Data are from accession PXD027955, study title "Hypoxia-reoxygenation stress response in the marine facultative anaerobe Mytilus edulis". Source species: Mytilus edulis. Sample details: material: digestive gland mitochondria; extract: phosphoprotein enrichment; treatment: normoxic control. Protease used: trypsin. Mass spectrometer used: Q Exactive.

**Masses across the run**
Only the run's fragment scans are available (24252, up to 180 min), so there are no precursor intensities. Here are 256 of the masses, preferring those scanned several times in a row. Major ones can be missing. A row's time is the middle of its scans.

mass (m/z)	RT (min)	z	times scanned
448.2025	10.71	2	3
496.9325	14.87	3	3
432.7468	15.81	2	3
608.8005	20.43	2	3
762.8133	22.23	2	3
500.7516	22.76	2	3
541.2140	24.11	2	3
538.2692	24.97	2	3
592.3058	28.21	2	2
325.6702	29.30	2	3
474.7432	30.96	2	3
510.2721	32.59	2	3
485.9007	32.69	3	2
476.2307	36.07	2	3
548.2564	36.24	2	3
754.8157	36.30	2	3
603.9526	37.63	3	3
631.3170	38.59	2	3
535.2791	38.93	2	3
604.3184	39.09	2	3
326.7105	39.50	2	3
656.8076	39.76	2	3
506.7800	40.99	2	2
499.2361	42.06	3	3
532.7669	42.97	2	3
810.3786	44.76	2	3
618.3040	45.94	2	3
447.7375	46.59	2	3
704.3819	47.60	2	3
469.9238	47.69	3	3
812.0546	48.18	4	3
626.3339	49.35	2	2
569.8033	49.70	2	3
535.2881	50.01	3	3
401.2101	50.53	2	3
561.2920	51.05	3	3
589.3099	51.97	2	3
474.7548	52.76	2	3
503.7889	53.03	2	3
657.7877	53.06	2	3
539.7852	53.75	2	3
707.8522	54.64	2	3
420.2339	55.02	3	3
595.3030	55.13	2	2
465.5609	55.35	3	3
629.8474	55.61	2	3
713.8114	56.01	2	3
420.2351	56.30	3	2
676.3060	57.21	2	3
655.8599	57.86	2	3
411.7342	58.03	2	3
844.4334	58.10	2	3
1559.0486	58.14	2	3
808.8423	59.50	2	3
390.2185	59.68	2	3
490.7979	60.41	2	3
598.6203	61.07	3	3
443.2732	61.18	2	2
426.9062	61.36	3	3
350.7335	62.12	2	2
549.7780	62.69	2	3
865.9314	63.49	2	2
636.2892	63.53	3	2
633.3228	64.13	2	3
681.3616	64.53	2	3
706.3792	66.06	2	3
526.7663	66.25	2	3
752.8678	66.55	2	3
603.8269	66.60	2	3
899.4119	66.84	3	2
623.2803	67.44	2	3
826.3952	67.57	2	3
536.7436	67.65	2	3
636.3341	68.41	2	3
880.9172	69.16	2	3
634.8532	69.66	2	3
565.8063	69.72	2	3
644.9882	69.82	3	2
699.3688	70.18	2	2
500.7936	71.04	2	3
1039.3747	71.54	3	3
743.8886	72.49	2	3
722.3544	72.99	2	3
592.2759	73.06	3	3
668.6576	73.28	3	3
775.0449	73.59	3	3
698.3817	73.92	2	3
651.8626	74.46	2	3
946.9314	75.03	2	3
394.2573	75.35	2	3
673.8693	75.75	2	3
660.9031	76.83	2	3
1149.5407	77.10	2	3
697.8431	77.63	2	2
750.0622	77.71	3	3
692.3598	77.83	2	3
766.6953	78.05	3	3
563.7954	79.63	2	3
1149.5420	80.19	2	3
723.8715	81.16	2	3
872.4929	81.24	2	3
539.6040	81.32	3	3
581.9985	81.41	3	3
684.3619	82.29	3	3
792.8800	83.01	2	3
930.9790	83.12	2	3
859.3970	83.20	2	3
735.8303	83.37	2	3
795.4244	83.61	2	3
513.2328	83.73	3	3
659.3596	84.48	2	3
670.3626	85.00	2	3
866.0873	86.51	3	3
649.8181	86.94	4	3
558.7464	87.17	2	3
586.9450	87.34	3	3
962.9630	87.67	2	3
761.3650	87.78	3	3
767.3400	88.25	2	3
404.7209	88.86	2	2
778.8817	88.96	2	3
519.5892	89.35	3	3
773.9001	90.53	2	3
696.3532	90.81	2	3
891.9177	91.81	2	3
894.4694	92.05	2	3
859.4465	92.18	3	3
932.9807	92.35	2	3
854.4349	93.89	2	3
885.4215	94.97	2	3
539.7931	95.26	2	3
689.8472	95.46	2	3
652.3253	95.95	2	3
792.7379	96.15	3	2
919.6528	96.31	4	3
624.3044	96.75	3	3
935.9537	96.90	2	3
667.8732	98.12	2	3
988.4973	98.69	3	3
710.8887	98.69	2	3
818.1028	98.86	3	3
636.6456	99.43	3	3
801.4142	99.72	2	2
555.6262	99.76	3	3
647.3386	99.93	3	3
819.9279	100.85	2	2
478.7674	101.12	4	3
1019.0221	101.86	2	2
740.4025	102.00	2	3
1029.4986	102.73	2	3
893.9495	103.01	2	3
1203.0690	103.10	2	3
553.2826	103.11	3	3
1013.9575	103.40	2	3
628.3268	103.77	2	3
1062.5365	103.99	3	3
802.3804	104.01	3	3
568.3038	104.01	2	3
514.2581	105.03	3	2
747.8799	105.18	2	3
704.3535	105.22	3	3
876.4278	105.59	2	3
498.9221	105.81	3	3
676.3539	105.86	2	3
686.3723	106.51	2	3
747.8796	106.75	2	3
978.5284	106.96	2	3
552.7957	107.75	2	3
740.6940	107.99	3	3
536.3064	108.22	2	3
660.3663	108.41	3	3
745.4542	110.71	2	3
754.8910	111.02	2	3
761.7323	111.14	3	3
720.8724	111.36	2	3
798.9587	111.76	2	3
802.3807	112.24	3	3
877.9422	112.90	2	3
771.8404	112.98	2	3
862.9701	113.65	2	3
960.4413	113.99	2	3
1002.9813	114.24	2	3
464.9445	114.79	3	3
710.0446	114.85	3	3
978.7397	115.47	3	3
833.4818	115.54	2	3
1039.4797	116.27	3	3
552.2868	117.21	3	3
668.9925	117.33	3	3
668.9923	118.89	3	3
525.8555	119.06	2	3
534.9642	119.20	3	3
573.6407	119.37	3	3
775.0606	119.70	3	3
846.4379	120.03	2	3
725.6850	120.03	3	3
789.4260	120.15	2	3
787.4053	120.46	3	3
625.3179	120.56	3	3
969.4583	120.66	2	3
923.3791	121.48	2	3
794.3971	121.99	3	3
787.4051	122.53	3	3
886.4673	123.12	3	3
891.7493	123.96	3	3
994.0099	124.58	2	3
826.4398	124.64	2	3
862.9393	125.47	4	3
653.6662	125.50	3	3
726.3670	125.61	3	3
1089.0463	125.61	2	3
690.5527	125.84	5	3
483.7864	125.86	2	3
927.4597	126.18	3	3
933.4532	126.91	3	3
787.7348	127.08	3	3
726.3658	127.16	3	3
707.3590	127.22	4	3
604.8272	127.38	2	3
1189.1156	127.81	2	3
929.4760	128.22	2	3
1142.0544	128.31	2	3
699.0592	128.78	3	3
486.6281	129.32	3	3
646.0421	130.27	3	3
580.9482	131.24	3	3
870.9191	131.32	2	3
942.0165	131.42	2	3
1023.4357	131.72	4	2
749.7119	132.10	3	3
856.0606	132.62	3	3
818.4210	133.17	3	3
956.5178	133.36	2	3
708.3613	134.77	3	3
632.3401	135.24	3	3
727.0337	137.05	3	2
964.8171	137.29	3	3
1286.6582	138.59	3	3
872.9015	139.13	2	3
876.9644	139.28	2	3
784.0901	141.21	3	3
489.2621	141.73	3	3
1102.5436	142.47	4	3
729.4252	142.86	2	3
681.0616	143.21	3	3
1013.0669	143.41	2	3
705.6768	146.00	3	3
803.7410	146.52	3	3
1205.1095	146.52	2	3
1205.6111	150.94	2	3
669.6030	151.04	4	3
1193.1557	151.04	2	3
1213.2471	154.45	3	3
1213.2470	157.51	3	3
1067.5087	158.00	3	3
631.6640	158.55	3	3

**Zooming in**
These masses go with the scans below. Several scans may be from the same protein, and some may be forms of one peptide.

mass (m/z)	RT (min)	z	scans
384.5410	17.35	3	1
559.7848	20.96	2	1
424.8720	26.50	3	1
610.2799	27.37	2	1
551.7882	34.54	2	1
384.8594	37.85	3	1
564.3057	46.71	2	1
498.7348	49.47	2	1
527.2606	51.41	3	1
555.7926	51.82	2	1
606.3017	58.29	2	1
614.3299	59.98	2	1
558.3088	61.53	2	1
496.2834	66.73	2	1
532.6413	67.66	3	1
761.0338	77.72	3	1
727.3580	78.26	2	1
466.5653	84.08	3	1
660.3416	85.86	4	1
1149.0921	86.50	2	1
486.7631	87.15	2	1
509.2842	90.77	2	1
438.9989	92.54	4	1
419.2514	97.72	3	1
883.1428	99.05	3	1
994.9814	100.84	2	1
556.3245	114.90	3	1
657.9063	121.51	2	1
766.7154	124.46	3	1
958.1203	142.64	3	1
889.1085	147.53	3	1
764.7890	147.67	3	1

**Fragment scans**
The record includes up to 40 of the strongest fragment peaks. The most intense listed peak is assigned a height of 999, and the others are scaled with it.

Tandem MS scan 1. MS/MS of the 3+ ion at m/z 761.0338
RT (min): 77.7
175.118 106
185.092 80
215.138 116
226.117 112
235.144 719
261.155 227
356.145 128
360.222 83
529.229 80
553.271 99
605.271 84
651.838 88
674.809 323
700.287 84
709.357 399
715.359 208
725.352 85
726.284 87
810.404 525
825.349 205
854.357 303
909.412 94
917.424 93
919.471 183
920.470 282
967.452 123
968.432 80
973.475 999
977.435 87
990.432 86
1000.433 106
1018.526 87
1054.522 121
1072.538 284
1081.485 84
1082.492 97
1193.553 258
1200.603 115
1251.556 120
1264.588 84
Match: MLHM[Oxidation]NGPGINQVYTGVQSYR
Est. probability: 65%
Alternative assignments: M[Oxidation]LHMNGPGINQVYTGVQSYR (confidence 35%)
From: Uncharacterized protein (MEDL_53977, A0A8S3UH89)
Fragment assignments under the best match:
mz,ion
175.118,y1 +R
553.271,y4 +QSY
709.357,y6 +GV
810.404,y7 +T
973.475,y8 +Y
1072.538,y9 +V
1200.603,y10 +Q
529.229,b4
700.287,b6 +NG
854.357,b8 +PG
967.452,b9 +I
1081.485,b10 +N
605.271,b11(2+) +Q
1054.522,y9-H2O
1082.492,b10 iso1

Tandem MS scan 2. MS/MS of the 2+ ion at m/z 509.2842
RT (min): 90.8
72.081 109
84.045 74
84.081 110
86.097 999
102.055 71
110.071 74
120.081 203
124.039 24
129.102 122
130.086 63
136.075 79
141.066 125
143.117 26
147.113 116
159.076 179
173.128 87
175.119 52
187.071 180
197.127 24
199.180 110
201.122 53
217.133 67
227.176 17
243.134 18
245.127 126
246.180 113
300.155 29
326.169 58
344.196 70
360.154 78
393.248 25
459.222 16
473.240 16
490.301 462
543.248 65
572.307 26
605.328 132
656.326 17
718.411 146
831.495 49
Match: GEIIDPFVK
Est. probability: 99%
Alternative assignments: nothing close
From: Phosphoinositide phospholipase C (MEDL_26994, A0A8S3RXM7)
Fragment assignments:
mz,ion
147.113,y1 +K
246.180,y2 +V
393.248,y3 +F
490.301,y4 +P
605.328,y5 +D
718.411,y6 +I
831.495,y7 +I
187.071,b2 +GE
300.155,b3 +I
129.102,y1-H2O
130.086,y1-NH3
159.076,a2
199.180,internal-II-CO
217.133,internal-PF-CO
227.176,internal-II
243.134,internal-EI
245.127,internal-PF
326.169,internal-IDP
344.196,internal-PFV
360.154,internal-DPF
459.222,internal-DPFV
473.240,internal-IDPF
72.081,V immonium
84.045,E-H2O immonium
84.081,K-NH3 immonium
86.097,L/I immonium
102.055,E immonium
120.081,F immonium

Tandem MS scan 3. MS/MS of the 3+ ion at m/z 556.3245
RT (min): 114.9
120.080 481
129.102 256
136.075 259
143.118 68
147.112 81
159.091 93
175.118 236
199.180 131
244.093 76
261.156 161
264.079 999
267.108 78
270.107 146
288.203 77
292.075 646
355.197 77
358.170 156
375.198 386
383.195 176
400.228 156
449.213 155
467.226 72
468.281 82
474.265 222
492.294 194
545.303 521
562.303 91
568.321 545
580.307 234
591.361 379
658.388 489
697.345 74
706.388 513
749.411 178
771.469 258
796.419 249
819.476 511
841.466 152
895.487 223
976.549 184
Match: unidentified

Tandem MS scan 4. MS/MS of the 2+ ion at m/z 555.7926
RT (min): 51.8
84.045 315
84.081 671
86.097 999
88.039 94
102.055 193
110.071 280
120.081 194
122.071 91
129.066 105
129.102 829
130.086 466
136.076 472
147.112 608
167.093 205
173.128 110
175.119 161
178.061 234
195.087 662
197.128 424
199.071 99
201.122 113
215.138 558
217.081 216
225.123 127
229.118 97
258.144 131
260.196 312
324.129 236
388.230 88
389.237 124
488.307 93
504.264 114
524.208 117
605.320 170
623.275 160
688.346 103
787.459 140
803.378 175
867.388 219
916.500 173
Match: GHEAEVLDLK
Est. probability: 99%
Alternative assignments: nothing close
From: S-adenosyl-L-methionine-dependent tRNA 4-demethylwyosine synthase TYW1 (MEDL_38476, A0A8S3SUK6)
Fragment assignments:
mz,ion
147.112,y1 +K
260.196,y2 +L
488.307,y4 +LD
787.459,y7 +AEV
916.500,y8 +E
195.087,b2 +GH
324.129,b3 +E
524.208,b5 +AE
623.275,b6 +V
129.102,y1-H2O
130.086,y1-NH3
167.093,a2
201.122,internal-EV-CO
229.118,internal-EV
84.045,E-H2O immonium
84.081,K-NH3 immonium
86.097,L/I immonium
88.039,D immonium
102.055,E immonium
110.071,H immonium

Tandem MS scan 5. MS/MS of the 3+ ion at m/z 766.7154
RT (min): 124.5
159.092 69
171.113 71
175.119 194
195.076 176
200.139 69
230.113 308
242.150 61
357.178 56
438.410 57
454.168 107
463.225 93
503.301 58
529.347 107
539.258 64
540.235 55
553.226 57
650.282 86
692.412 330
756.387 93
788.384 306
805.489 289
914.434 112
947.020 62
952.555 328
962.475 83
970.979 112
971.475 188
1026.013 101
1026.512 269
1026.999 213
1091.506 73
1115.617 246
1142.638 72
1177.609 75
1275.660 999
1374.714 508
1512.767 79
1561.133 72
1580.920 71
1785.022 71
Match: TQQLSNDHVC[Carbamidomethyl]YFLYQILR
Est. probability: 99%
Alternative assignments: nothing close
From: mitogen-activated protein kinase (MEDL_31074, A0A8S3S6B0)
Fragment assignments:
mz,ion
175.119,y1 +R
529.347,y4 +QIL
692.412,y5 +Y
805.489,y6 +L
952.555,y7 +F
1115.617,y8 +Y
1275.660,y9 +C[Carbamidomethyl]
1374.714,y10 +V
756.387,y11(2+) +H
914.434,y14(2+) +SND
970.979,y15(2+) +L
230.113,b2 +TQ
962.475,y15-NH3(2+)
1026.013,y16-H2O(2+)
1026.512,y16-NH3(2+)
242.150,internal-QL
454.168,internal-SNDH
971.475,y15(2+) iso1

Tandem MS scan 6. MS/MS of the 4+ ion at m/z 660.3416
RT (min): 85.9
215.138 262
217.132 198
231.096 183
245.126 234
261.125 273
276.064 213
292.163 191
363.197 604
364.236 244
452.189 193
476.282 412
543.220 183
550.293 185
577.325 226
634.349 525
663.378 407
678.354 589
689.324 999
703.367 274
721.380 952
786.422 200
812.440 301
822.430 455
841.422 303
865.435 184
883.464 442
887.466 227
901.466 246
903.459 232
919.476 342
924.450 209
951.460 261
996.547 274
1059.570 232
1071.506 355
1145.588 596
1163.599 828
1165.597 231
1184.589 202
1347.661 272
Match: ILHGEQYTELYKPFPTSGTLTSR
Est. probability: 99%
Alternative assignments: nothing close
From: Peroxisomal multifunctional enzyme type 2 (MEDL_66779, A0A8S3VDI8)
Fragment assignments:
mz,ion
363.197,y3 +TSR
476.282,y4 +L
577.325,y5 +T
634.349,y6 +G
721.380,y7 +S
822.430,y8 +T
919.476,y9 +P
1163.599,y11 +PF
364.236,b3 +ILH
550.293,b5 +GE
678.354,b6 +Q
841.422,b7 +Y
1071.506,b9 +TE
1184.589,b10 +L
1347.661,b11 +Y
245.126,y2-NH3
703.367,y7-H2O
901.466,y9-H2O
1145.588,y11-H2O
924.450,b8-H2O
215.138,internal-TL
231.096,internal-TE
292.163,internal-YK
452.189,internal-HGEQ

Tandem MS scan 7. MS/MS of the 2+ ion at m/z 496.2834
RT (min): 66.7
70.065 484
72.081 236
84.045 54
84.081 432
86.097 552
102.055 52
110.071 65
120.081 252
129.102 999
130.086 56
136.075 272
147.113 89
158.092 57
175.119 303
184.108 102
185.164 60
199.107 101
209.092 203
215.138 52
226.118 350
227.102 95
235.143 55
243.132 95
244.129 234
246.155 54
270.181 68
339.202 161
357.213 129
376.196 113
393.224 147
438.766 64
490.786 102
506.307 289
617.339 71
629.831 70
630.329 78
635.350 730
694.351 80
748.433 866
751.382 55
Match: DKLEIFAR
Est. probability: 99%
Alternative assignments: nothing close
From: UspA domain-containing protein (MEDL_14595, A0A8S3QZ01)
Fragment assignments:
mz,ion
175.119,y1 +R
246.155,y2 +A
393.224,y3 +F
506.307,y4 +I
635.350,y5 +E
748.433,y6 +L
438.766,y7(2+) +K
244.129,b2 +DK
357.213,b3 +L
158.092,y1-NH3
376.196,y3-NH3
617.339,y5-H2O
226.118,b2-H2O
227.102,b2-NH3
339.202,b3-H2O
215.138,internal-LE-CO
243.132,internal-LE
84.045,E-H2O immonium
84.081,K-NH3 immonium
86.097,L/I immonium
102.055,E immonium
120.081,F immonium

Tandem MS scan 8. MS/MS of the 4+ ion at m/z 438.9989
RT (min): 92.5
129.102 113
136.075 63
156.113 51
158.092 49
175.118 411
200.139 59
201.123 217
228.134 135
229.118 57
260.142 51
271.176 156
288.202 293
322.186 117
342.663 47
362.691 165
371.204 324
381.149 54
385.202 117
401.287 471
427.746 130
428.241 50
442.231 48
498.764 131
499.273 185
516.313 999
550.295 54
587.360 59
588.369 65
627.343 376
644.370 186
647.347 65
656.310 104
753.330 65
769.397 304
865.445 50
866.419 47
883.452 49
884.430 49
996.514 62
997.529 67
Match: FKHENIINIQDILR
Est. probability: 99%
Alternative assignments: nothing close
From: mitogen-activated protein kinase (MEDL_31074, A0A8S3S6B0)
Fragment assignments:
mz,ion
175.118,y1 +R
288.202,y2 +L
401.287,y3 +I
516.313,y4 +D
644.370,y5 +Q
656.310,b5
769.397,b6 +I
385.202,b6(2+)
996.514,b8 +IN
498.764,b8(2+)
158.092,y1-NH3
271.176,y2-NH3
627.343,y5-NH3
200.139,internal-NI-CO
201.123,internal-DI-CO
228.134,internal-NI
229.118,internal-DI
381.149,internal-HEN

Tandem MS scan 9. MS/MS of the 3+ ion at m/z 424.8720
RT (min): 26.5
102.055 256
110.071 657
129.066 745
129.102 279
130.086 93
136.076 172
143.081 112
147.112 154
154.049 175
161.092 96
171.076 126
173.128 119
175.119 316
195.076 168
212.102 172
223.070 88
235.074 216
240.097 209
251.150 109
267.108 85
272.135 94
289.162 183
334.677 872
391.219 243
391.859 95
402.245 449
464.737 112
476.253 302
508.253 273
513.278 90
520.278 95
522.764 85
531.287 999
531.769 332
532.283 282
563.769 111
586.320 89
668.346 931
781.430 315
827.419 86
Match: EQSM[Oxidation]IHELNR
Est. probability: 99%
Alternative assignments: nothing close
From: SEC61A (MEDL_19466, A0A8S3R770)
Fragment assignments:
mz,ion
175.119,y1 +R
289.162,y2 +N
402.245,y3 +L
531.287,y4 +E
668.346,y5 +H
334.677,y5(2+)
781.430,y6 +I
391.219,y6(2+)
464.737,y7(2+) +M[Oxidation]
508.253,y8(2+) +S
272.135,y2-NH3
513.278,y4-H2O
476.253,y8-CH4SO(2+)
563.769,y9-NH3(2+)
240.097,b2-H2O
102.055,a1
235.074,internal-SM[Oxidation]
251.150,internal-IH
267.108,internal-HE
110.071,H immonium

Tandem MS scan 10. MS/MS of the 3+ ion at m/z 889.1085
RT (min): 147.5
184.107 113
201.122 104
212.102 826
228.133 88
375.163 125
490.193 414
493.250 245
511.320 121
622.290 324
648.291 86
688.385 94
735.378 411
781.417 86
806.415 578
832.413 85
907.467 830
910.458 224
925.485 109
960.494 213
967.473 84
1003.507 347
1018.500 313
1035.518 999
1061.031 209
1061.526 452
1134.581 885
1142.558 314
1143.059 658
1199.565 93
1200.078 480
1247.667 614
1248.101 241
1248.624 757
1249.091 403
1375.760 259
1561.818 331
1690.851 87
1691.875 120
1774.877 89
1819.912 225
Match: AVPNYDSVEEGEKLVQTALENFGR
Est. probability: 99%
Alternative assignments: nothing close
From: Peroxisomal multifunctional enzyme type 2 (MEDL_66779, A0A8S3VDI8)
Fragment assignments:
mz,ion
493.250,y4
622.290,y5 +E
735.378,y6 +L
806.415,y7 +A
907.467,y8 +T
1035.518,y9 +Q
1134.581,y10 +V
1247.667,y11 +L
1375.760,y12 +K
688.385,y12(2+)
1561.818,y14 +GE
781.417,y14(2+)
1690.851,y15 +E
1819.912,y16 +E
910.458,y16(2+)
1003.507,y18(2+) +SV
1061.031,y19(2+) +D
1142.558,y20(2+) +Y
1199.565,y21(2+) +N
1248.101,y22(2+) +P
1018.500,y9-NH3
184.107,internal-PN-CO
212.102,internal-PN
228.133,internal-VQ
375.163,internal-PNY
490.193,internal-PNYD
1061.526,y19(2+) iso1
1143.059,y20(2+) iso1

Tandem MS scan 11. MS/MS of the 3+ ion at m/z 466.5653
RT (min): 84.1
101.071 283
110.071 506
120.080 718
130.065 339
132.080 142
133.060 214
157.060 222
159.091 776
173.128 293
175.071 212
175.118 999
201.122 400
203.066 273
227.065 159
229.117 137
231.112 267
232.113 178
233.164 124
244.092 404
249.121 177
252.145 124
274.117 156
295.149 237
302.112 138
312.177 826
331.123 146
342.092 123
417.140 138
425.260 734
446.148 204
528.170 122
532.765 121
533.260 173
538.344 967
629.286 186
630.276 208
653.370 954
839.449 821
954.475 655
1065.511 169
Match: ISDQDWDLIHR
Est. probability: 99%
Alternative assignments: nothing close
From: Peroxisomal multifunctional enzyme type 2 (MEDL_66779, A0A8S3VDI8)
Fragment assignments:
mz,ion
175.118,y1 +R
312.177,y2 +H
425.260,y3 +I
538.344,y4 +L
653.370,y5 +D
839.449,y6 +W
954.475,y7 +D
201.122,b2 +IS
295.149,y2-NH3
1065.511,y8-NH3
532.765,y8-H2O(2+)
533.260,y8-NH3(2+)
173.128,a2
175.071,internal-SD-CO
203.066,internal-SD
229.117,internal-DL
244.092,internal-DQ
274.117,internal-DW-CO
302.112,internal-DW
331.123,internal-SDQ
417.140,internal-DWD
446.148,internal-SDQD
101.071,Q immonium
110.071,H immonium
159.091,W immonium

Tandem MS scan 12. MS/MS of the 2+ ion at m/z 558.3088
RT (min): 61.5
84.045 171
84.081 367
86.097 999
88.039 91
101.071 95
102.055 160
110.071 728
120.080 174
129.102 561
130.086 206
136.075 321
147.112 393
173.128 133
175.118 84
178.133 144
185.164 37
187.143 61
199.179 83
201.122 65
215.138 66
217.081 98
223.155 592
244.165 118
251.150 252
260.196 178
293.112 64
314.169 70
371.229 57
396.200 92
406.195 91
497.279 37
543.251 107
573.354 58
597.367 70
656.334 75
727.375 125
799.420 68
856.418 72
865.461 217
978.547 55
Match: HIYEIAEIK
Est. probability: 99%
Alternative assignments: nothing close
From: Large ribosomal subunit protein uL11m (MEDL_11000, A0A8S3QS15)
Fragment assignments:
mz,ion
147.112,y1 +K
260.196,y2 +I
573.354,y5 +IAE
865.461,y7 +YE
978.547,y8 +I
251.150,b2 +HI
543.251,b4 +YE
656.334,b5 +I
727.375,b6 +A
856.418,b7 +E
129.102,y1-H2O
130.086,y1-NH3
371.229,y3-H2O
396.200,b3-H2O
223.155,a2
293.112,internal-YE
314.169,internal-EIA
406.195,internal-IYE
84.045,E-H2O immonium
84.081,K-NH3 immonium
86.097,L/I immonium
102.055,E immonium
110.071,H immonium
136.075,Y immonium

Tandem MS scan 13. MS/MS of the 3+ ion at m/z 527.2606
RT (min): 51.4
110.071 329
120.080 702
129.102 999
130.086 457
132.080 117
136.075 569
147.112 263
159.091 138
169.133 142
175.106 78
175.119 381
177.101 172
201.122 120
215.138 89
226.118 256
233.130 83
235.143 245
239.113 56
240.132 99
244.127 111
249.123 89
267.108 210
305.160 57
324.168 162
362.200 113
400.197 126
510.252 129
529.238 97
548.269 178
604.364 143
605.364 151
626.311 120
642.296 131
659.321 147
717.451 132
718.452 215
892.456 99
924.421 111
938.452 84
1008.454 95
Match: YVHELFDKADTNK
Est. probability: 90%
Alternative assignments: nothing close
From: Phosphoinositide phospholipase C (MEDL_26994, A0A8S3RXM7)
Fragment assignments:
mz,ion
147.112,y1 +K
362.200,y3 +TN
548.269,y5 +AD
938.452,y8 +FDK
659.321,y11(2+) +HEL
400.197,b3 +YVH
529.238,b4 +E
129.102,y1-H2O
130.086,y1-NH3
244.127,y2-NH3
235.143,a2
239.113,internal-HE-CO
267.108,internal-HE
110.071,H immonium
120.080,F immonium
136.075,Y immonium

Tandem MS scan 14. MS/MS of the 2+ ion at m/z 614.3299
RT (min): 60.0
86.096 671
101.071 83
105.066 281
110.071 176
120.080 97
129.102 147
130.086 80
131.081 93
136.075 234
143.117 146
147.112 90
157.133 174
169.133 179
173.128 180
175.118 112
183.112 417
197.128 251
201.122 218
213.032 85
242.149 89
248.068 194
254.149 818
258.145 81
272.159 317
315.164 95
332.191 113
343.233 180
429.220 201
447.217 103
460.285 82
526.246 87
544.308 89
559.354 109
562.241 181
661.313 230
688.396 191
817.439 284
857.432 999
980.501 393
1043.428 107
Match: ISAVPVVDDQGK
Est. probability: 99%
Alternative assignments: nothing close
From: PRKAG (MEDL_5895, A0A8S3Q857)
Fragment assignments:
mz,ion
147.112,y1 +K
332.191,y3 +QG
447.217,y4 +D
562.241,y5 +D
661.313,y6 +V
857.432,y8 +PV
429.220,y8(2+)
201.122,b2 +IS
272.159,b3 +A
129.102,y1-H2O
130.086,y1-NH3
315.164,y3-NH3
183.112,b2-H2O
254.149,b3-H2O
173.128,a2
169.133,internal-VP-CO
197.128,internal-VP
258.145,internal-SAV
526.246,internal-PVVDD
86.096,L/I immonium
101.071,Q immonium
Another precursor seems to contribute: SC[Carbamidomethyl]YEEVTLAR (2+, m/z 614.29): y1 175.118, b2 248.068, y4 460.285, y5 559.354, y6 688.396, y7 817.439, y8 980.501

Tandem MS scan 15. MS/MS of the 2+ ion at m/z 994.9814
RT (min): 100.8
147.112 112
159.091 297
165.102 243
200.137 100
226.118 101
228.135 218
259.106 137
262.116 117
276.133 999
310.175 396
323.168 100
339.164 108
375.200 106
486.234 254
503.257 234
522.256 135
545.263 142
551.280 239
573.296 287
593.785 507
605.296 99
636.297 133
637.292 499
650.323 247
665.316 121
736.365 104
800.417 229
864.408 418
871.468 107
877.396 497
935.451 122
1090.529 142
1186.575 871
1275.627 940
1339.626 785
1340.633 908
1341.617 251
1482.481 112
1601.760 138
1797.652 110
Match: FQLNFPGSYAGAVTQNM[Oxidation]K
Est. probability: 90%
Alternative assignments: nothing close
From: Uncharacterized protein (MEDL_53977, A0A8S3UH89)
Fragment assignments:
mz,ion
147.112,y1 +K
637.292,y5
736.365,y6 +V
864.408,y8 +GA
935.451,y9 +A
1339.626,y13
276.133,b2 +FQ
503.257,b4 +LN
650.323,b5 +F
573.296,y5-CH4SO
800.417,y8-CH4SO
1275.627,y13-CH4SO
259.106,b2-NH3
486.234,b4-NH3
228.135,internal-GAV
375.200,internal-LNF
1340.633,y13 iso1

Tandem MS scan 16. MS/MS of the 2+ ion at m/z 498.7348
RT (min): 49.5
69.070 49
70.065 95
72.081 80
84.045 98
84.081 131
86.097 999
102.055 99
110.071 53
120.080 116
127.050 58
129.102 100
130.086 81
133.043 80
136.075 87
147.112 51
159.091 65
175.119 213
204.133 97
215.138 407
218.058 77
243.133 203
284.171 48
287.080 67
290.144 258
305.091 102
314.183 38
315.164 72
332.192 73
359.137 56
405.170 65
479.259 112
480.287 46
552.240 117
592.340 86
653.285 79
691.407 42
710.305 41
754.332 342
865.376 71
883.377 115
Match: IETTFDDR
Est. probability: 99%
Alternative assignments: nothing close
From: Uncharacterized protein (MEDL_53977, A0A8S3UH89)
Fragment assignments:
mz,ion
175.119,y1 +R
290.144,y2 +D
405.170,y3 +D
552.240,y4 +F
653.285,y5 +T
754.332,y6 +T
883.377,y7 +E
243.133,b2 +IE
865.376,y7-H2O
215.138,a2
84.045,E-H2O immonium
86.097,L/I immonium
102.055,E immonium
120.080,F immonium
Another precursor seems to contribute: C[Carbamidomethyl]GSVLFQGK (2+, m/z 498.25): y1 147.112, y2 204.133, b2 218.058, b3 305.091, y3 332.192, y4 479.259, y5 592.340, y6 691.407

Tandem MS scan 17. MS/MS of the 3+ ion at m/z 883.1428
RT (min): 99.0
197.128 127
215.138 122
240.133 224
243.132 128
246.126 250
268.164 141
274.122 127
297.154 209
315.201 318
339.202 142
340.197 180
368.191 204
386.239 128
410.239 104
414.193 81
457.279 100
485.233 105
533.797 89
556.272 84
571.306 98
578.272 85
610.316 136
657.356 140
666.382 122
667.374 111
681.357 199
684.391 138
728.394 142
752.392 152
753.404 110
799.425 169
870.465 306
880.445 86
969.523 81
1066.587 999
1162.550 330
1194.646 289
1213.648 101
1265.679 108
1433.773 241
Match: SQRLDKMELLTLQSSLQSEIQAK isolated at M+1
Est. probability: 25%
Alternative assignments: nothing close
From: non-specific serine/threonine protein kinase (MEDL_2396, A0A8S3PSU3), if the peptide is right
Fragment assignments:
mz,ion
728.394,b6
571.306,y5-NH3
657.356,y6-H2O

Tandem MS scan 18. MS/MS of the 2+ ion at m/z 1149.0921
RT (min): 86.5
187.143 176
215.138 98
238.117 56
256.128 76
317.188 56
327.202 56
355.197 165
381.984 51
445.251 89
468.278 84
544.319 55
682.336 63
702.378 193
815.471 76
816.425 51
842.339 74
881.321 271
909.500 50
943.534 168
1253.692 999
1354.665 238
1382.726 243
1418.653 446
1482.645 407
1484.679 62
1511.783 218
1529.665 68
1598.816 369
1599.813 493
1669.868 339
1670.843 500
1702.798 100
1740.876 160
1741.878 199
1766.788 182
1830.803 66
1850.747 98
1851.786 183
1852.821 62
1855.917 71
Match: TIVENAASEEPNVQLSAVQAAR
Est. probability: 99%
Alternative assignments: nothing close
From: Importin subunit alpha (MEDL_68269, A0A8S3VH45)
Fragment assignments:
mz,ion
317.188,y3 +AAR
445.251,y4 +Q
544.319,y5 +V
702.378,y7 +SA
815.471,y8 +L
943.534,y9 +Q
1253.692,y12 +PNV
1382.726,y13 +E
1511.783,y14 +E
1598.816,y15 +S
1669.868,y16 +A
1740.876,y17 +A
215.138,b2 +TI
1354.665,b13
682.336,b7-NH3
187.143,a2
1599.813,y15 iso1
1741.878,y17 iso1

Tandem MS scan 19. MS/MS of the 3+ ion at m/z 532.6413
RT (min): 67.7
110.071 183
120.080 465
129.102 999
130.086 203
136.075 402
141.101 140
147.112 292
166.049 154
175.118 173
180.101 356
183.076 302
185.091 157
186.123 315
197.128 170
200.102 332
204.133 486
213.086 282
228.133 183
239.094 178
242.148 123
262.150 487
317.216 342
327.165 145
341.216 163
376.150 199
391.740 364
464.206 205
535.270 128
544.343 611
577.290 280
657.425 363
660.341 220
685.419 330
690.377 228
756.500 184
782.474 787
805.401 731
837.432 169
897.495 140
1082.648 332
Match: AQEGKPTQVLGAVIGK
Est. probability: 99%
Alternative assignments: nothing close
From: COP9 signalosome complex subunit 6 (MEDL_37643, A0A8S3T1L2)
Fragment assignments:
mz,ion
147.112,y1 +K
204.133,y2 +G
317.216,y3 +I
544.343,y6 +GAV
657.425,y7 +L
756.500,y8 +V
1082.648,y11 +PTQ
200.102,b2 +AQ
129.102,y1-H2O
130.086,y1-NH3
186.123,y2-H2O
183.076,b2-NH3
228.133,internal-GAV
242.148,internal-LGA
327.165,internal-PTQ
341.216,internal-QVL

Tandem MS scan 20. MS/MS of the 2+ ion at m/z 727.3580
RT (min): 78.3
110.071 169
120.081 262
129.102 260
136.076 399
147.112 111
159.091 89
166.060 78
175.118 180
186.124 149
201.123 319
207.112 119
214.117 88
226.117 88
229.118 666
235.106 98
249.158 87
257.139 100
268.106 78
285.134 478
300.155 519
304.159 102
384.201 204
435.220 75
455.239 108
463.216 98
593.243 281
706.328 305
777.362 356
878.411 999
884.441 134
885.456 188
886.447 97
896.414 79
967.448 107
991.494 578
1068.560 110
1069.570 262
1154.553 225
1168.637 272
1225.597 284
Match: VEAYITALSNGC[Carbamidomethyl]R
Est. probability: 99%
Alternative assignments: nothing close
From: Phosphoinositide phospholipase C (MEDL_26994, A0A8S3RXM7)
Fragment assignments:
mz,ion
175.118,y1 +R
593.243,y5
706.328,y6 +L
777.362,y7 +A
878.411,y8 +T
991.494,y9 +I
1154.553,y10 +Y
1225.597,y11 +A
229.118,b2 +VE
300.155,b3 +A
463.216,b4 +Y
201.123,a2
435.220,a4
207.112,internal-AY-CO
235.106,internal-AY
136.076,Y immonium

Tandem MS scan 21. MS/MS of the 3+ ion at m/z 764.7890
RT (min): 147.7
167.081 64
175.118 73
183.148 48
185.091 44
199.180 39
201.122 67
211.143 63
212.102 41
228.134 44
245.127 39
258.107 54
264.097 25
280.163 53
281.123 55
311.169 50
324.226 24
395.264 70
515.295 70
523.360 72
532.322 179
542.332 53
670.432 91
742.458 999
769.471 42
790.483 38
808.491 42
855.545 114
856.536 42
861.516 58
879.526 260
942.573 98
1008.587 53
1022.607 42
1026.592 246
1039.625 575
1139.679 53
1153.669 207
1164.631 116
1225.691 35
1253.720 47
Match: EGAVKPLLAFINPSIPLPFLR
Est. probability: 99%
Alternative assignments: nothing close
From: Importin subunit alpha (MEDL_68269, A0A8S3VH45)
Fragment assignments:
mz,ion
175.118,y1 +R
532.322,y4 +PFL
742.458,y6 +PL
855.545,y7 +I
942.573,y8 +S
1039.625,y9 +P
1153.669,y10 +N
258.107,b3 +EGA
808.491,b8
879.526,b9 +A
1026.592,b10 +F
1139.679,b11 +I
1253.720,b12 +N
515.295,y4-NH3
1022.607,y9-NH3
790.483,b8-H2O
861.516,b9-H2O
1008.587,b10-H2O
167.081,internal-PS-H2O
183.148,internal-PL-CO
185.091,internal-PS
201.122,internal-SI
211.143,internal-PL
212.102,internal-NP
228.134,internal-IN
245.127,internal-PF
324.226,internal-PLL
395.264,internal-PLLA
542.332,internal-PLLAF

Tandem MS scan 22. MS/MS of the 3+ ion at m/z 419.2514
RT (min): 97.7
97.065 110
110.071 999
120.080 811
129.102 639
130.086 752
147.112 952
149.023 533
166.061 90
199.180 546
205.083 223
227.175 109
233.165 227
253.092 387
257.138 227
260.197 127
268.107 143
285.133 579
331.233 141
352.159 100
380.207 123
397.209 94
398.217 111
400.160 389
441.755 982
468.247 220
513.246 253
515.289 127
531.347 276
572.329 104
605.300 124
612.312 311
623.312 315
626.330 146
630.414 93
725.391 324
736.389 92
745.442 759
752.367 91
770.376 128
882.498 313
Match: ILFHDVISAIK
Est. probability: 99%
Alternative assignments: nothing close
From: Phosphoinositide phospholipase C (MEDL_26994, A0A8S3RXM7)
Fragment assignments:
mz,ion
147.112,y1 +K
260.197,y2 +I
331.233,y3 +A
531.347,y5 +IS
630.414,y6 +V
745.442,y7 +D
882.498,y8 +H
441.755,y8(2+)
515.289,y9(2+) +F
227.175,b2 +IL
626.330,b5 +FHD
725.391,b6 +V
129.102,y1-H2O
130.086,y1-NH3
199.180,a2
253.092,internal-HD
257.138,internal-FH-CO
285.133,internal-FH
352.159,internal-HDV
398.217,internal-LFH
400.160,internal-FHD
513.246,internal-LFHD
110.071,H immonium
120.080,F immonium

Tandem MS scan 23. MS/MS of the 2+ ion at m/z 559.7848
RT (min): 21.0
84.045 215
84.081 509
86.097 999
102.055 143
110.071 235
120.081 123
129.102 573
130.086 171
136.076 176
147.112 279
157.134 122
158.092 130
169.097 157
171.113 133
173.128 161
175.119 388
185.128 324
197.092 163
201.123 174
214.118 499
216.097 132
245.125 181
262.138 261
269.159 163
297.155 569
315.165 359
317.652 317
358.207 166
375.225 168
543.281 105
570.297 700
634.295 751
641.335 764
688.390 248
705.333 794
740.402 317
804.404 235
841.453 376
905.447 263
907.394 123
Match: VNTVAPM[Oxidation]AGSR
Est. probability: 99%
Alternative assignments: nothing close
From: Peroxisomal multifunctional enzyme type 2 (MEDL_66779, A0A8S3VDI8)
Fragment assignments:
mz,ion
175.119,y1 +R
634.295,y6
317.652,y6(2+)
705.333,y7 +A
804.404,y8 +V
905.447,y9 +T
214.118,b2 +VN
315.165,b3 +T
158.092,y1-NH3
245.125,y2-NH3
570.297,y6-CH4SO
641.335,y7-CH4SO
740.402,y8-CH4SO
841.453,y9-CH4SO
197.092,b2-NH3
297.155,b3-H2O
216.097,internal-AGS

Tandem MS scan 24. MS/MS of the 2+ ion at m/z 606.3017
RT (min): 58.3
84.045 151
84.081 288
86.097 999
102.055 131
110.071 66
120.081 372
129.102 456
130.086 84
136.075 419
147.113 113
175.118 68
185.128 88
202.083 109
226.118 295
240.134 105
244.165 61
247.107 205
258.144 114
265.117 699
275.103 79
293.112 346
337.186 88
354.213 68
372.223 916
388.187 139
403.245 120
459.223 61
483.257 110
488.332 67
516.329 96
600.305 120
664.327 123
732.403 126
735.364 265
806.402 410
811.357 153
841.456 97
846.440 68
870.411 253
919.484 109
Match: EYIAAYEPQK
Est. probability: 99%
Alternative assignments: nothing close
From: Phosphoinositide phospholipase C (MEDL_26994, A0A8S3RXM7)
Fragment assignments:
mz,ion
147.113,y1 +K
372.223,y3 +PQ
664.327,y5 +YE
735.364,y6 +A
806.402,y7 +A
919.484,y8 +I
293.112,b2 +EY
129.102,y1-H2O
130.086,y1-NH3
258.144,y2-NH3
354.213,y3-H2O
483.257,y4-H2O
275.103,b2-H2O
388.187,b3-H2O
459.223,b4-H2O
102.055,a1
265.117,a2
185.128,internal-IA
226.118,internal-PQ
84.045,E-H2O immonium
84.081,K-NH3 immonium
86.097,L/I immonium
136.075,Y immonium

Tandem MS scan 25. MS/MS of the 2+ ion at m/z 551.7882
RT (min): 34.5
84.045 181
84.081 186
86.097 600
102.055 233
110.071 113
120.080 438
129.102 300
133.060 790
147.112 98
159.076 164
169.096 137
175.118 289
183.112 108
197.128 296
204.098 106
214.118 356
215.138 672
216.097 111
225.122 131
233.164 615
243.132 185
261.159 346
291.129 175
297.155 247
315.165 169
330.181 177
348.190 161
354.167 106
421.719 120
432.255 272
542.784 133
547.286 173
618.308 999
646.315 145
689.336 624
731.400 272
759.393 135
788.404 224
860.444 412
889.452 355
Relative to scan 23, the neutral mass is about 15.99 Da lighter. The peaks in common include scan 23's b2, b3 and y1. Moved by the same mass: scan 23's y7 to 689.336, y8 to 788.404, y9 to 889.452.
Match: VNTVAPMAGSR
Est. probability: 99%
Alternative assignments: nothing close
From: Peroxisomal multifunctional enzyme type 2 (MEDL_66779, A0A8S3VDI8)
Fragment assignments:
mz,ion
175.118,y1 +R
689.336,y7
788.404,y8 +V
889.452,y9 +T
214.118,b2 +VN
315.165,b3 +T
297.155,b3-H2O
542.784,parent-H2O(2+)
216.097,internal-AGS

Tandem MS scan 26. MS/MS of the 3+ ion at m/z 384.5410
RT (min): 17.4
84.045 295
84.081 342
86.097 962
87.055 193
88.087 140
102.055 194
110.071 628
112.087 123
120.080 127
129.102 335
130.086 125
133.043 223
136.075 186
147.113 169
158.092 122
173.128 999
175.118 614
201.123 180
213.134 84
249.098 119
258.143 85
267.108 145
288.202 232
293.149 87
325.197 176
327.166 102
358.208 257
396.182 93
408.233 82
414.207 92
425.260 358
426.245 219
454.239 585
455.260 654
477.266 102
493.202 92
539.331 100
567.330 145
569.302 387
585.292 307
Match: RPAEIC[Carbamidomethyl]HLR
Est. probability: 99%
Alternative assignments: nothing close
From: Large ribosomal subunit protein uL22m (MEDL_26689, A0A8S3S2Q0)
Fragment assignments:
mz,ion
175.118,y1 +R
288.202,y2 +L
425.260,y3 +H
213.134,y3(2+)
585.292,y4 +C[Carbamidomethyl]
293.149,y4(2+)
414.207,y6(2+) +EI
325.197,b3 +RPA
454.239,b4 +E
158.092,y1-NH3
408.233,y3-NH3
426.245,a4
84.045,E-H2O immonium
86.097,L/I immonium
102.055,E immonium
110.071,H immonium
112.087,R-NH3 immonium
133.043,C(cam) immonium

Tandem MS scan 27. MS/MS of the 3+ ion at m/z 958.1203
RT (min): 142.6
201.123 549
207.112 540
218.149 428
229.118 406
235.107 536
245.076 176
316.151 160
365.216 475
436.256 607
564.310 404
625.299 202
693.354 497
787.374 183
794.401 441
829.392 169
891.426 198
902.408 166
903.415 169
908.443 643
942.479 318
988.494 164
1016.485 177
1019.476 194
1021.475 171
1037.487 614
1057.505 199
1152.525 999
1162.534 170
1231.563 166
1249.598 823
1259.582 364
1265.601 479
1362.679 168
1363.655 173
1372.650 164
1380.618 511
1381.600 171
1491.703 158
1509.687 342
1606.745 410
Match: FSLDSDLDKLDIEDLDENTEQAFAK isolated at M+1
Est. probability: 99%
Alternative assignments: nothing close
From: PRKAG (MEDL_5895, A0A8S3Q857)
Fragment assignments:
mz,ion
218.149,y2 +AK
365.216,y3 +F
436.256,y4 +A
564.310,y5 +Q
693.354,y6 +E
794.401,y7 +T
908.443,y8 +N
1037.487,y9 +E
1152.525,y10 +D
1265.601,y11 +L
1380.618,y12 +D
1509.687,y13 +E
235.107,b2 +FS
1021.475,b9
1249.598,b11 +LD
625.299,b11(2+)
1362.679,b12 +I
1491.703,b13 +E
1606.745,b14 +D
201.123,y2-NH3
891.426,y8-NH3
1019.476,y9-H2O
1231.563,b11-H2O
207.112,a2
229.118,internal-LD
245.076,internal-ED
316.151,internal-SLD

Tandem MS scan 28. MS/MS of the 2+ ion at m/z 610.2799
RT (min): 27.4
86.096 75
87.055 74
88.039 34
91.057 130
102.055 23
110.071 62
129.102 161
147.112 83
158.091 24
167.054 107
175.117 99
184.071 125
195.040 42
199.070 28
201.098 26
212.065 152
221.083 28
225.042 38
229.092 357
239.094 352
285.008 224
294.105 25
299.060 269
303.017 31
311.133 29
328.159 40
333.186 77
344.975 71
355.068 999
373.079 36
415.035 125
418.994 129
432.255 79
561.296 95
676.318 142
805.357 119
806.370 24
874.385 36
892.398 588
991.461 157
Match: NNVSEDEVASR
Est. probability: 99%
Alternative assignments: nothing close
From: non-specific serine/threonine protein kinase (MEDL_2396, A0A8S3PSU3)
Fragment assignments:
mz,ion
175.117,y1 +R
333.186,y3 +AS
432.255,y4 +V
561.296,y5 +E
676.318,y6 +D
805.357,y7 +E
892.398,y8 +S
991.461,y9 +V
229.092,b2 +NN
328.159,b3 +V
158.091,y1-NH3
874.385,y8-H2O
212.065,b2-NH3
311.133,b3-NH3
87.055,a1
201.098,a2
88.039,D immonium
102.055,E immonium

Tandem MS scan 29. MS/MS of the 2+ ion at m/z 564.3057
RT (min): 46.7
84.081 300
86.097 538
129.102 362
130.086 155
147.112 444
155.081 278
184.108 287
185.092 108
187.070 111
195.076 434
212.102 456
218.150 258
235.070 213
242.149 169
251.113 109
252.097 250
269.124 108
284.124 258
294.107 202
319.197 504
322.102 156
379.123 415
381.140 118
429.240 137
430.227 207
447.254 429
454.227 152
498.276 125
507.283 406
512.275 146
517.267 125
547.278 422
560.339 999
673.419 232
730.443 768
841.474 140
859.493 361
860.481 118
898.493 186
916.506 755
Match: NPGEGIIQTAK
Est. probability: 99%
Alternative assignments: nothing close
From: UspA domain-containing protein (MEDL_14595, A0A8S3QZ01)
Fragment assignments:
mz,ion
147.112,y1 +K
218.150,y2 +A
319.197,y3 +T
447.254,y4 +Q
560.339,y5 +I
673.419,y6 +I
730.443,y7 +G
859.493,y8 +E
916.506,y9 +G
507.283,y10(2+) +P
212.102,b2 +NP
269.124,b3 +G
129.102,y1-H2O
130.086,y1-NH3
429.240,y4-H2O
430.227,y4-NH3
841.474,y8-H2O
898.493,y9-H2O
498.276,y10-H2O(2+)
195.076,b2-NH3
251.113,b3-H2O
252.097,b3-NH3
381.140,b4-NH3
184.108,a2
155.081,internal-PG
187.070,internal-GE
242.149,internal-IQ
284.124,internal-PGE
454.227,internal-PGEGI
84.081,K-NH3 immonium
86.097,L/I immonium

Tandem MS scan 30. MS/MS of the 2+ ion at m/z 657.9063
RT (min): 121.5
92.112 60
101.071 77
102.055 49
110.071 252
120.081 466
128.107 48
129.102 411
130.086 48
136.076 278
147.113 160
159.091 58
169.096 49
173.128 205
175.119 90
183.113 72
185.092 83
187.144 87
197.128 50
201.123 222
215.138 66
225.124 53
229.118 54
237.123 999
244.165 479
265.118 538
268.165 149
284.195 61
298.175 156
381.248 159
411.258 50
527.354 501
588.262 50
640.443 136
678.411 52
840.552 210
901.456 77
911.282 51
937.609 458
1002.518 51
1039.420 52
Match: no reliable match

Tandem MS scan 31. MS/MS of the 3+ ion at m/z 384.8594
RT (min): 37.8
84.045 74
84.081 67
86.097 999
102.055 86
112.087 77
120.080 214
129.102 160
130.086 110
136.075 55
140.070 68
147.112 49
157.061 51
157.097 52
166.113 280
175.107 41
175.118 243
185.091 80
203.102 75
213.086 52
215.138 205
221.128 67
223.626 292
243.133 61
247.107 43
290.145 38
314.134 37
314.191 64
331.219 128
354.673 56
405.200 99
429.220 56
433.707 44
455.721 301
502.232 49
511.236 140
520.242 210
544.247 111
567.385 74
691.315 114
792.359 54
Match: IETTFDDRR
Est. probability: 99%
Alternative assignments: nothing close
From: Uncharacterized protein (MEDL_53977, A0A8S3UH89)
Fragment assignments:
mz,ion
175.118,y1 +R
331.219,y2 +R
166.113,y2(2+)
223.626,y3(2+) +D
354.673,y5(2+) +FD
405.200,y6(2+) +T
455.721,y7(2+) +T
520.242,y8(2+) +E
243.133,b2 +IE
314.191,y2-NH3
429.220,y3-NH3
544.247,y4-NH3
691.315,y5-NH3
792.359,y6-NH3
511.236,y8-H2O(2+)
215.138,a2
175.107,internal-TT-CO
185.091,internal-TT-H2O
203.102,internal-TT
84.045,E-H2O immonium
86.097,L/I immonium
102.055,E immonium
112.087,R-NH3 immonium
120.080,F immonium

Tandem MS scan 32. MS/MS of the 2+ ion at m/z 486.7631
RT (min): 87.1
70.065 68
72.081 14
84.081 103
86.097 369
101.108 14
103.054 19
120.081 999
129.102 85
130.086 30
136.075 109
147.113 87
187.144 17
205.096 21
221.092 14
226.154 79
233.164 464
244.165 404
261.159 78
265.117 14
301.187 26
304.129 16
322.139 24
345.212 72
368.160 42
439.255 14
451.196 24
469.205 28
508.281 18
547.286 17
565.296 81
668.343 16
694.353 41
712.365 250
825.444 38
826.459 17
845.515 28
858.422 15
Match: FLFGYTPK
Est. probability: 99%
Alternative assignments: nothing close
From: Uncharacterized protein (MEDL_53977, A0A8S3UH89)
Fragment assignments:
mz,ion
147.113,y1 +K
244.165,y2 +P
345.212,y3 +T
508.281,y4 +Y
565.296,y5 +G
712.365,y6 +F
825.444,y7 +L
261.159,b2 +FL
129.102,y1-H2O
130.086,y1-NH3
226.154,y2-H2O
547.286,y5-H2O
694.353,y6-H2O
233.164,a2
205.096,internal-FG
221.092,internal-GY
265.117,internal-YT
304.129,internal-GYT-H2O
322.139,internal-GYT
368.160,internal-FGY
469.205,internal-FGYT
70.065,P immonium
84.081,K-NH3 immonium
86.097,L/I immonium
101.108,K immonium
120.081,F immonium
136.075,Y immonium

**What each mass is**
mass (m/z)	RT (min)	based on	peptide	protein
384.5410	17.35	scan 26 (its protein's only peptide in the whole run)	RPAEIC[Carbamidomethyl]HLR	Large ribosomal subunit protein uL22m (A0A8S3S2Q0) (rests on one peptide)
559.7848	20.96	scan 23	VNTVAPM[Oxidation]AGSR	Peroxisomal multifunctional enzyme type 2 (A0A8S3VDI8)
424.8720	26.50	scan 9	EQSM[Oxidation]IHELNR	SEC61A (A0A8S3R770)
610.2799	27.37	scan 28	NNVSEDEVASR	non-specific serine/threonine protein kinase (A0A8S3PSU3)
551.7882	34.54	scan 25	VNTVAPMAGSR	Peroxisomal multifunctional enzyme type 2 (A0A8S3VDI8)
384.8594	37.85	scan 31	IETTFDDRR	Uncharacterized protein (A0A8S3UH89)
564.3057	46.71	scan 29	NPGEGIIQTAK	UspA domain-containing protein (A0A8S3QZ01)
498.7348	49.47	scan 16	IETTFDDR	Uncharacterized protein (A0A8S3UH89)
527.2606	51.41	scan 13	YVHELFDKADTNK	Phosphoinositide phospholipase C (A0A8S3RXM7)
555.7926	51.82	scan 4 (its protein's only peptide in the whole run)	GHEAEVLDLK	S-adenosyl-L-methionine-dependent tRNA 4-demethylwyosine synthase TYW1 (A0A8S3SUK6) (rests on one peptide)
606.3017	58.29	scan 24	EYIAAYEPQK	Phosphoinositide phospholipase C (A0A8S3RXM7)
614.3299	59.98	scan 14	ISAVPVVDDQGK	PRKAG (A0A8S3Q857)
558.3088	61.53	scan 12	HIYEIAEIK	Large ribosomal subunit protein uL11m (A0A8S3QS15)
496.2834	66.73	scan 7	DKLEIFAR	UspA domain-containing protein (A0A8S3QZ01)
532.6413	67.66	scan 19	AQEGKPTQVLGAVIGK	COP9 signalosome complex subunit 6 (A0A8S3T1L2)
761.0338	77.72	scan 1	MLHM[Oxidation]NGPGINQVYTGVQSYR (site uncertain)	Uncharacterized protein (A0A8S3UH89)
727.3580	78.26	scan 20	VEAYITALSNGC[Carbamidomethyl]R	Phosphoinositide phospholipase C (A0A8S3RXM7)
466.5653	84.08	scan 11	ISDQDWDLIHR	Peroxisomal multifunctional enzyme type 2 (A0A8S3VDI8)
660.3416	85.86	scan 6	ILHGEQYTELYKPFPTSGTLTSR	Peroxisomal multifunctional enzyme type 2 (A0A8S3VDI8)
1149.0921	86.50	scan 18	TIVENAASEEPNVQLSAVQAAR	Importin subunit alpha (A0A8S3VH45)
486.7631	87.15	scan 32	FLFGYTPK	Uncharacterized protein (A0A8S3UH89)
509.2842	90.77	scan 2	GEIIDPFVK	Phosphoinositide phospholipase C (A0A8S3RXM7)
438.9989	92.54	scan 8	FKHENIINIQDILR	mitogen-activated protein kinase (A0A8S3S6B0)
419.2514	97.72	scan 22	ILFHDVISAIK	Phosphoinositide phospholipase C (A0A8S3RXM7)
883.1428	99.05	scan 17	SQRLDKMELLTLQSSLQSEIQAK isolated at M+1 (only a guess)	non-specific serine/threonine protein kinase (A0A8S3PSU3), if the peptide is right
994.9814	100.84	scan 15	FQLNFPGSYAGAVTQNM[Oxidation]K	Uncharacterized protein (A0A8S3UH89)
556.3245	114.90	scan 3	unassigned	-
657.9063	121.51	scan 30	unassigned	-
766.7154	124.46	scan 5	TQQLSNDHVC[Carbamidomethyl]YFLYQILR	mitogen-activated protein kinase (A0A8S3S6B0)
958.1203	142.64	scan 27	FSLDSDLDKLDIEDLDENTEQAFAK isolated at M+1	PRKAG (A0A8S3Q857)
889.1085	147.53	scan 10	AVPNYDSVEEGEKLVQTALENFGR	Peroxisomal multifunctional enzyme type 2 (A0A8S3VDI8)
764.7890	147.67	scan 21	EGAVKPLLAFINPSIPLPFLR	Importin subunit alpha (A0A8S3VH45)

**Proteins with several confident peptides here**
- Scans 1, 15, 16, 31 and 32: 5 peptides of Uncharacterized protein (MEDL_53977, A0A8S3UH89). These scans cover residues 123-130, 142-161, 337-345 and 433-450 of its 592 residues.
- Scans 2, 13, 20, 22 and 24: 5 peptides of Phosphoinositide phospholipase C (MEDL_26994, A0A8S3RXM7). These scans cover residues 31-43, 107-116, 180-192, 216-226 and 493-501 of its 601 residues.
- Scans 5 and 8: 2 peptides of mitogen-activated protein kinase (MEDL_31074, A0A8S3S6B0). These scans cover residues 42-55 and 82-99 of its 326 residues.
- Scans 6, 10, 11, 23 and 25: 4 peptides of Peroxisomal multifunctional enzyme type 2 (MEDL_66779, A0A8S3VDI8). These scans cover residues 69-92, 111-121, 189-199 and 395-417 of its 700 residues.
- Scans 7 and 29: 2 peptides of UspA domain-containing protein (MEDL_14595, A0A8S3QZ01). These scans cover residues 87-94 and 112-122 of its 166 residues.
- Scans 14 and 27: 2 peptides of PRKAG (MEDL_5895, A0A8S3Q857). These scans cover residues 289-313 and 506-517 of its 618 residues.
- Scans 18 and 21: 2 peptides of Importin subunit alpha (MEDL_68269, A0A8S3VH45). These scans cover residues 74-95 and 197-217 of its 518 residues.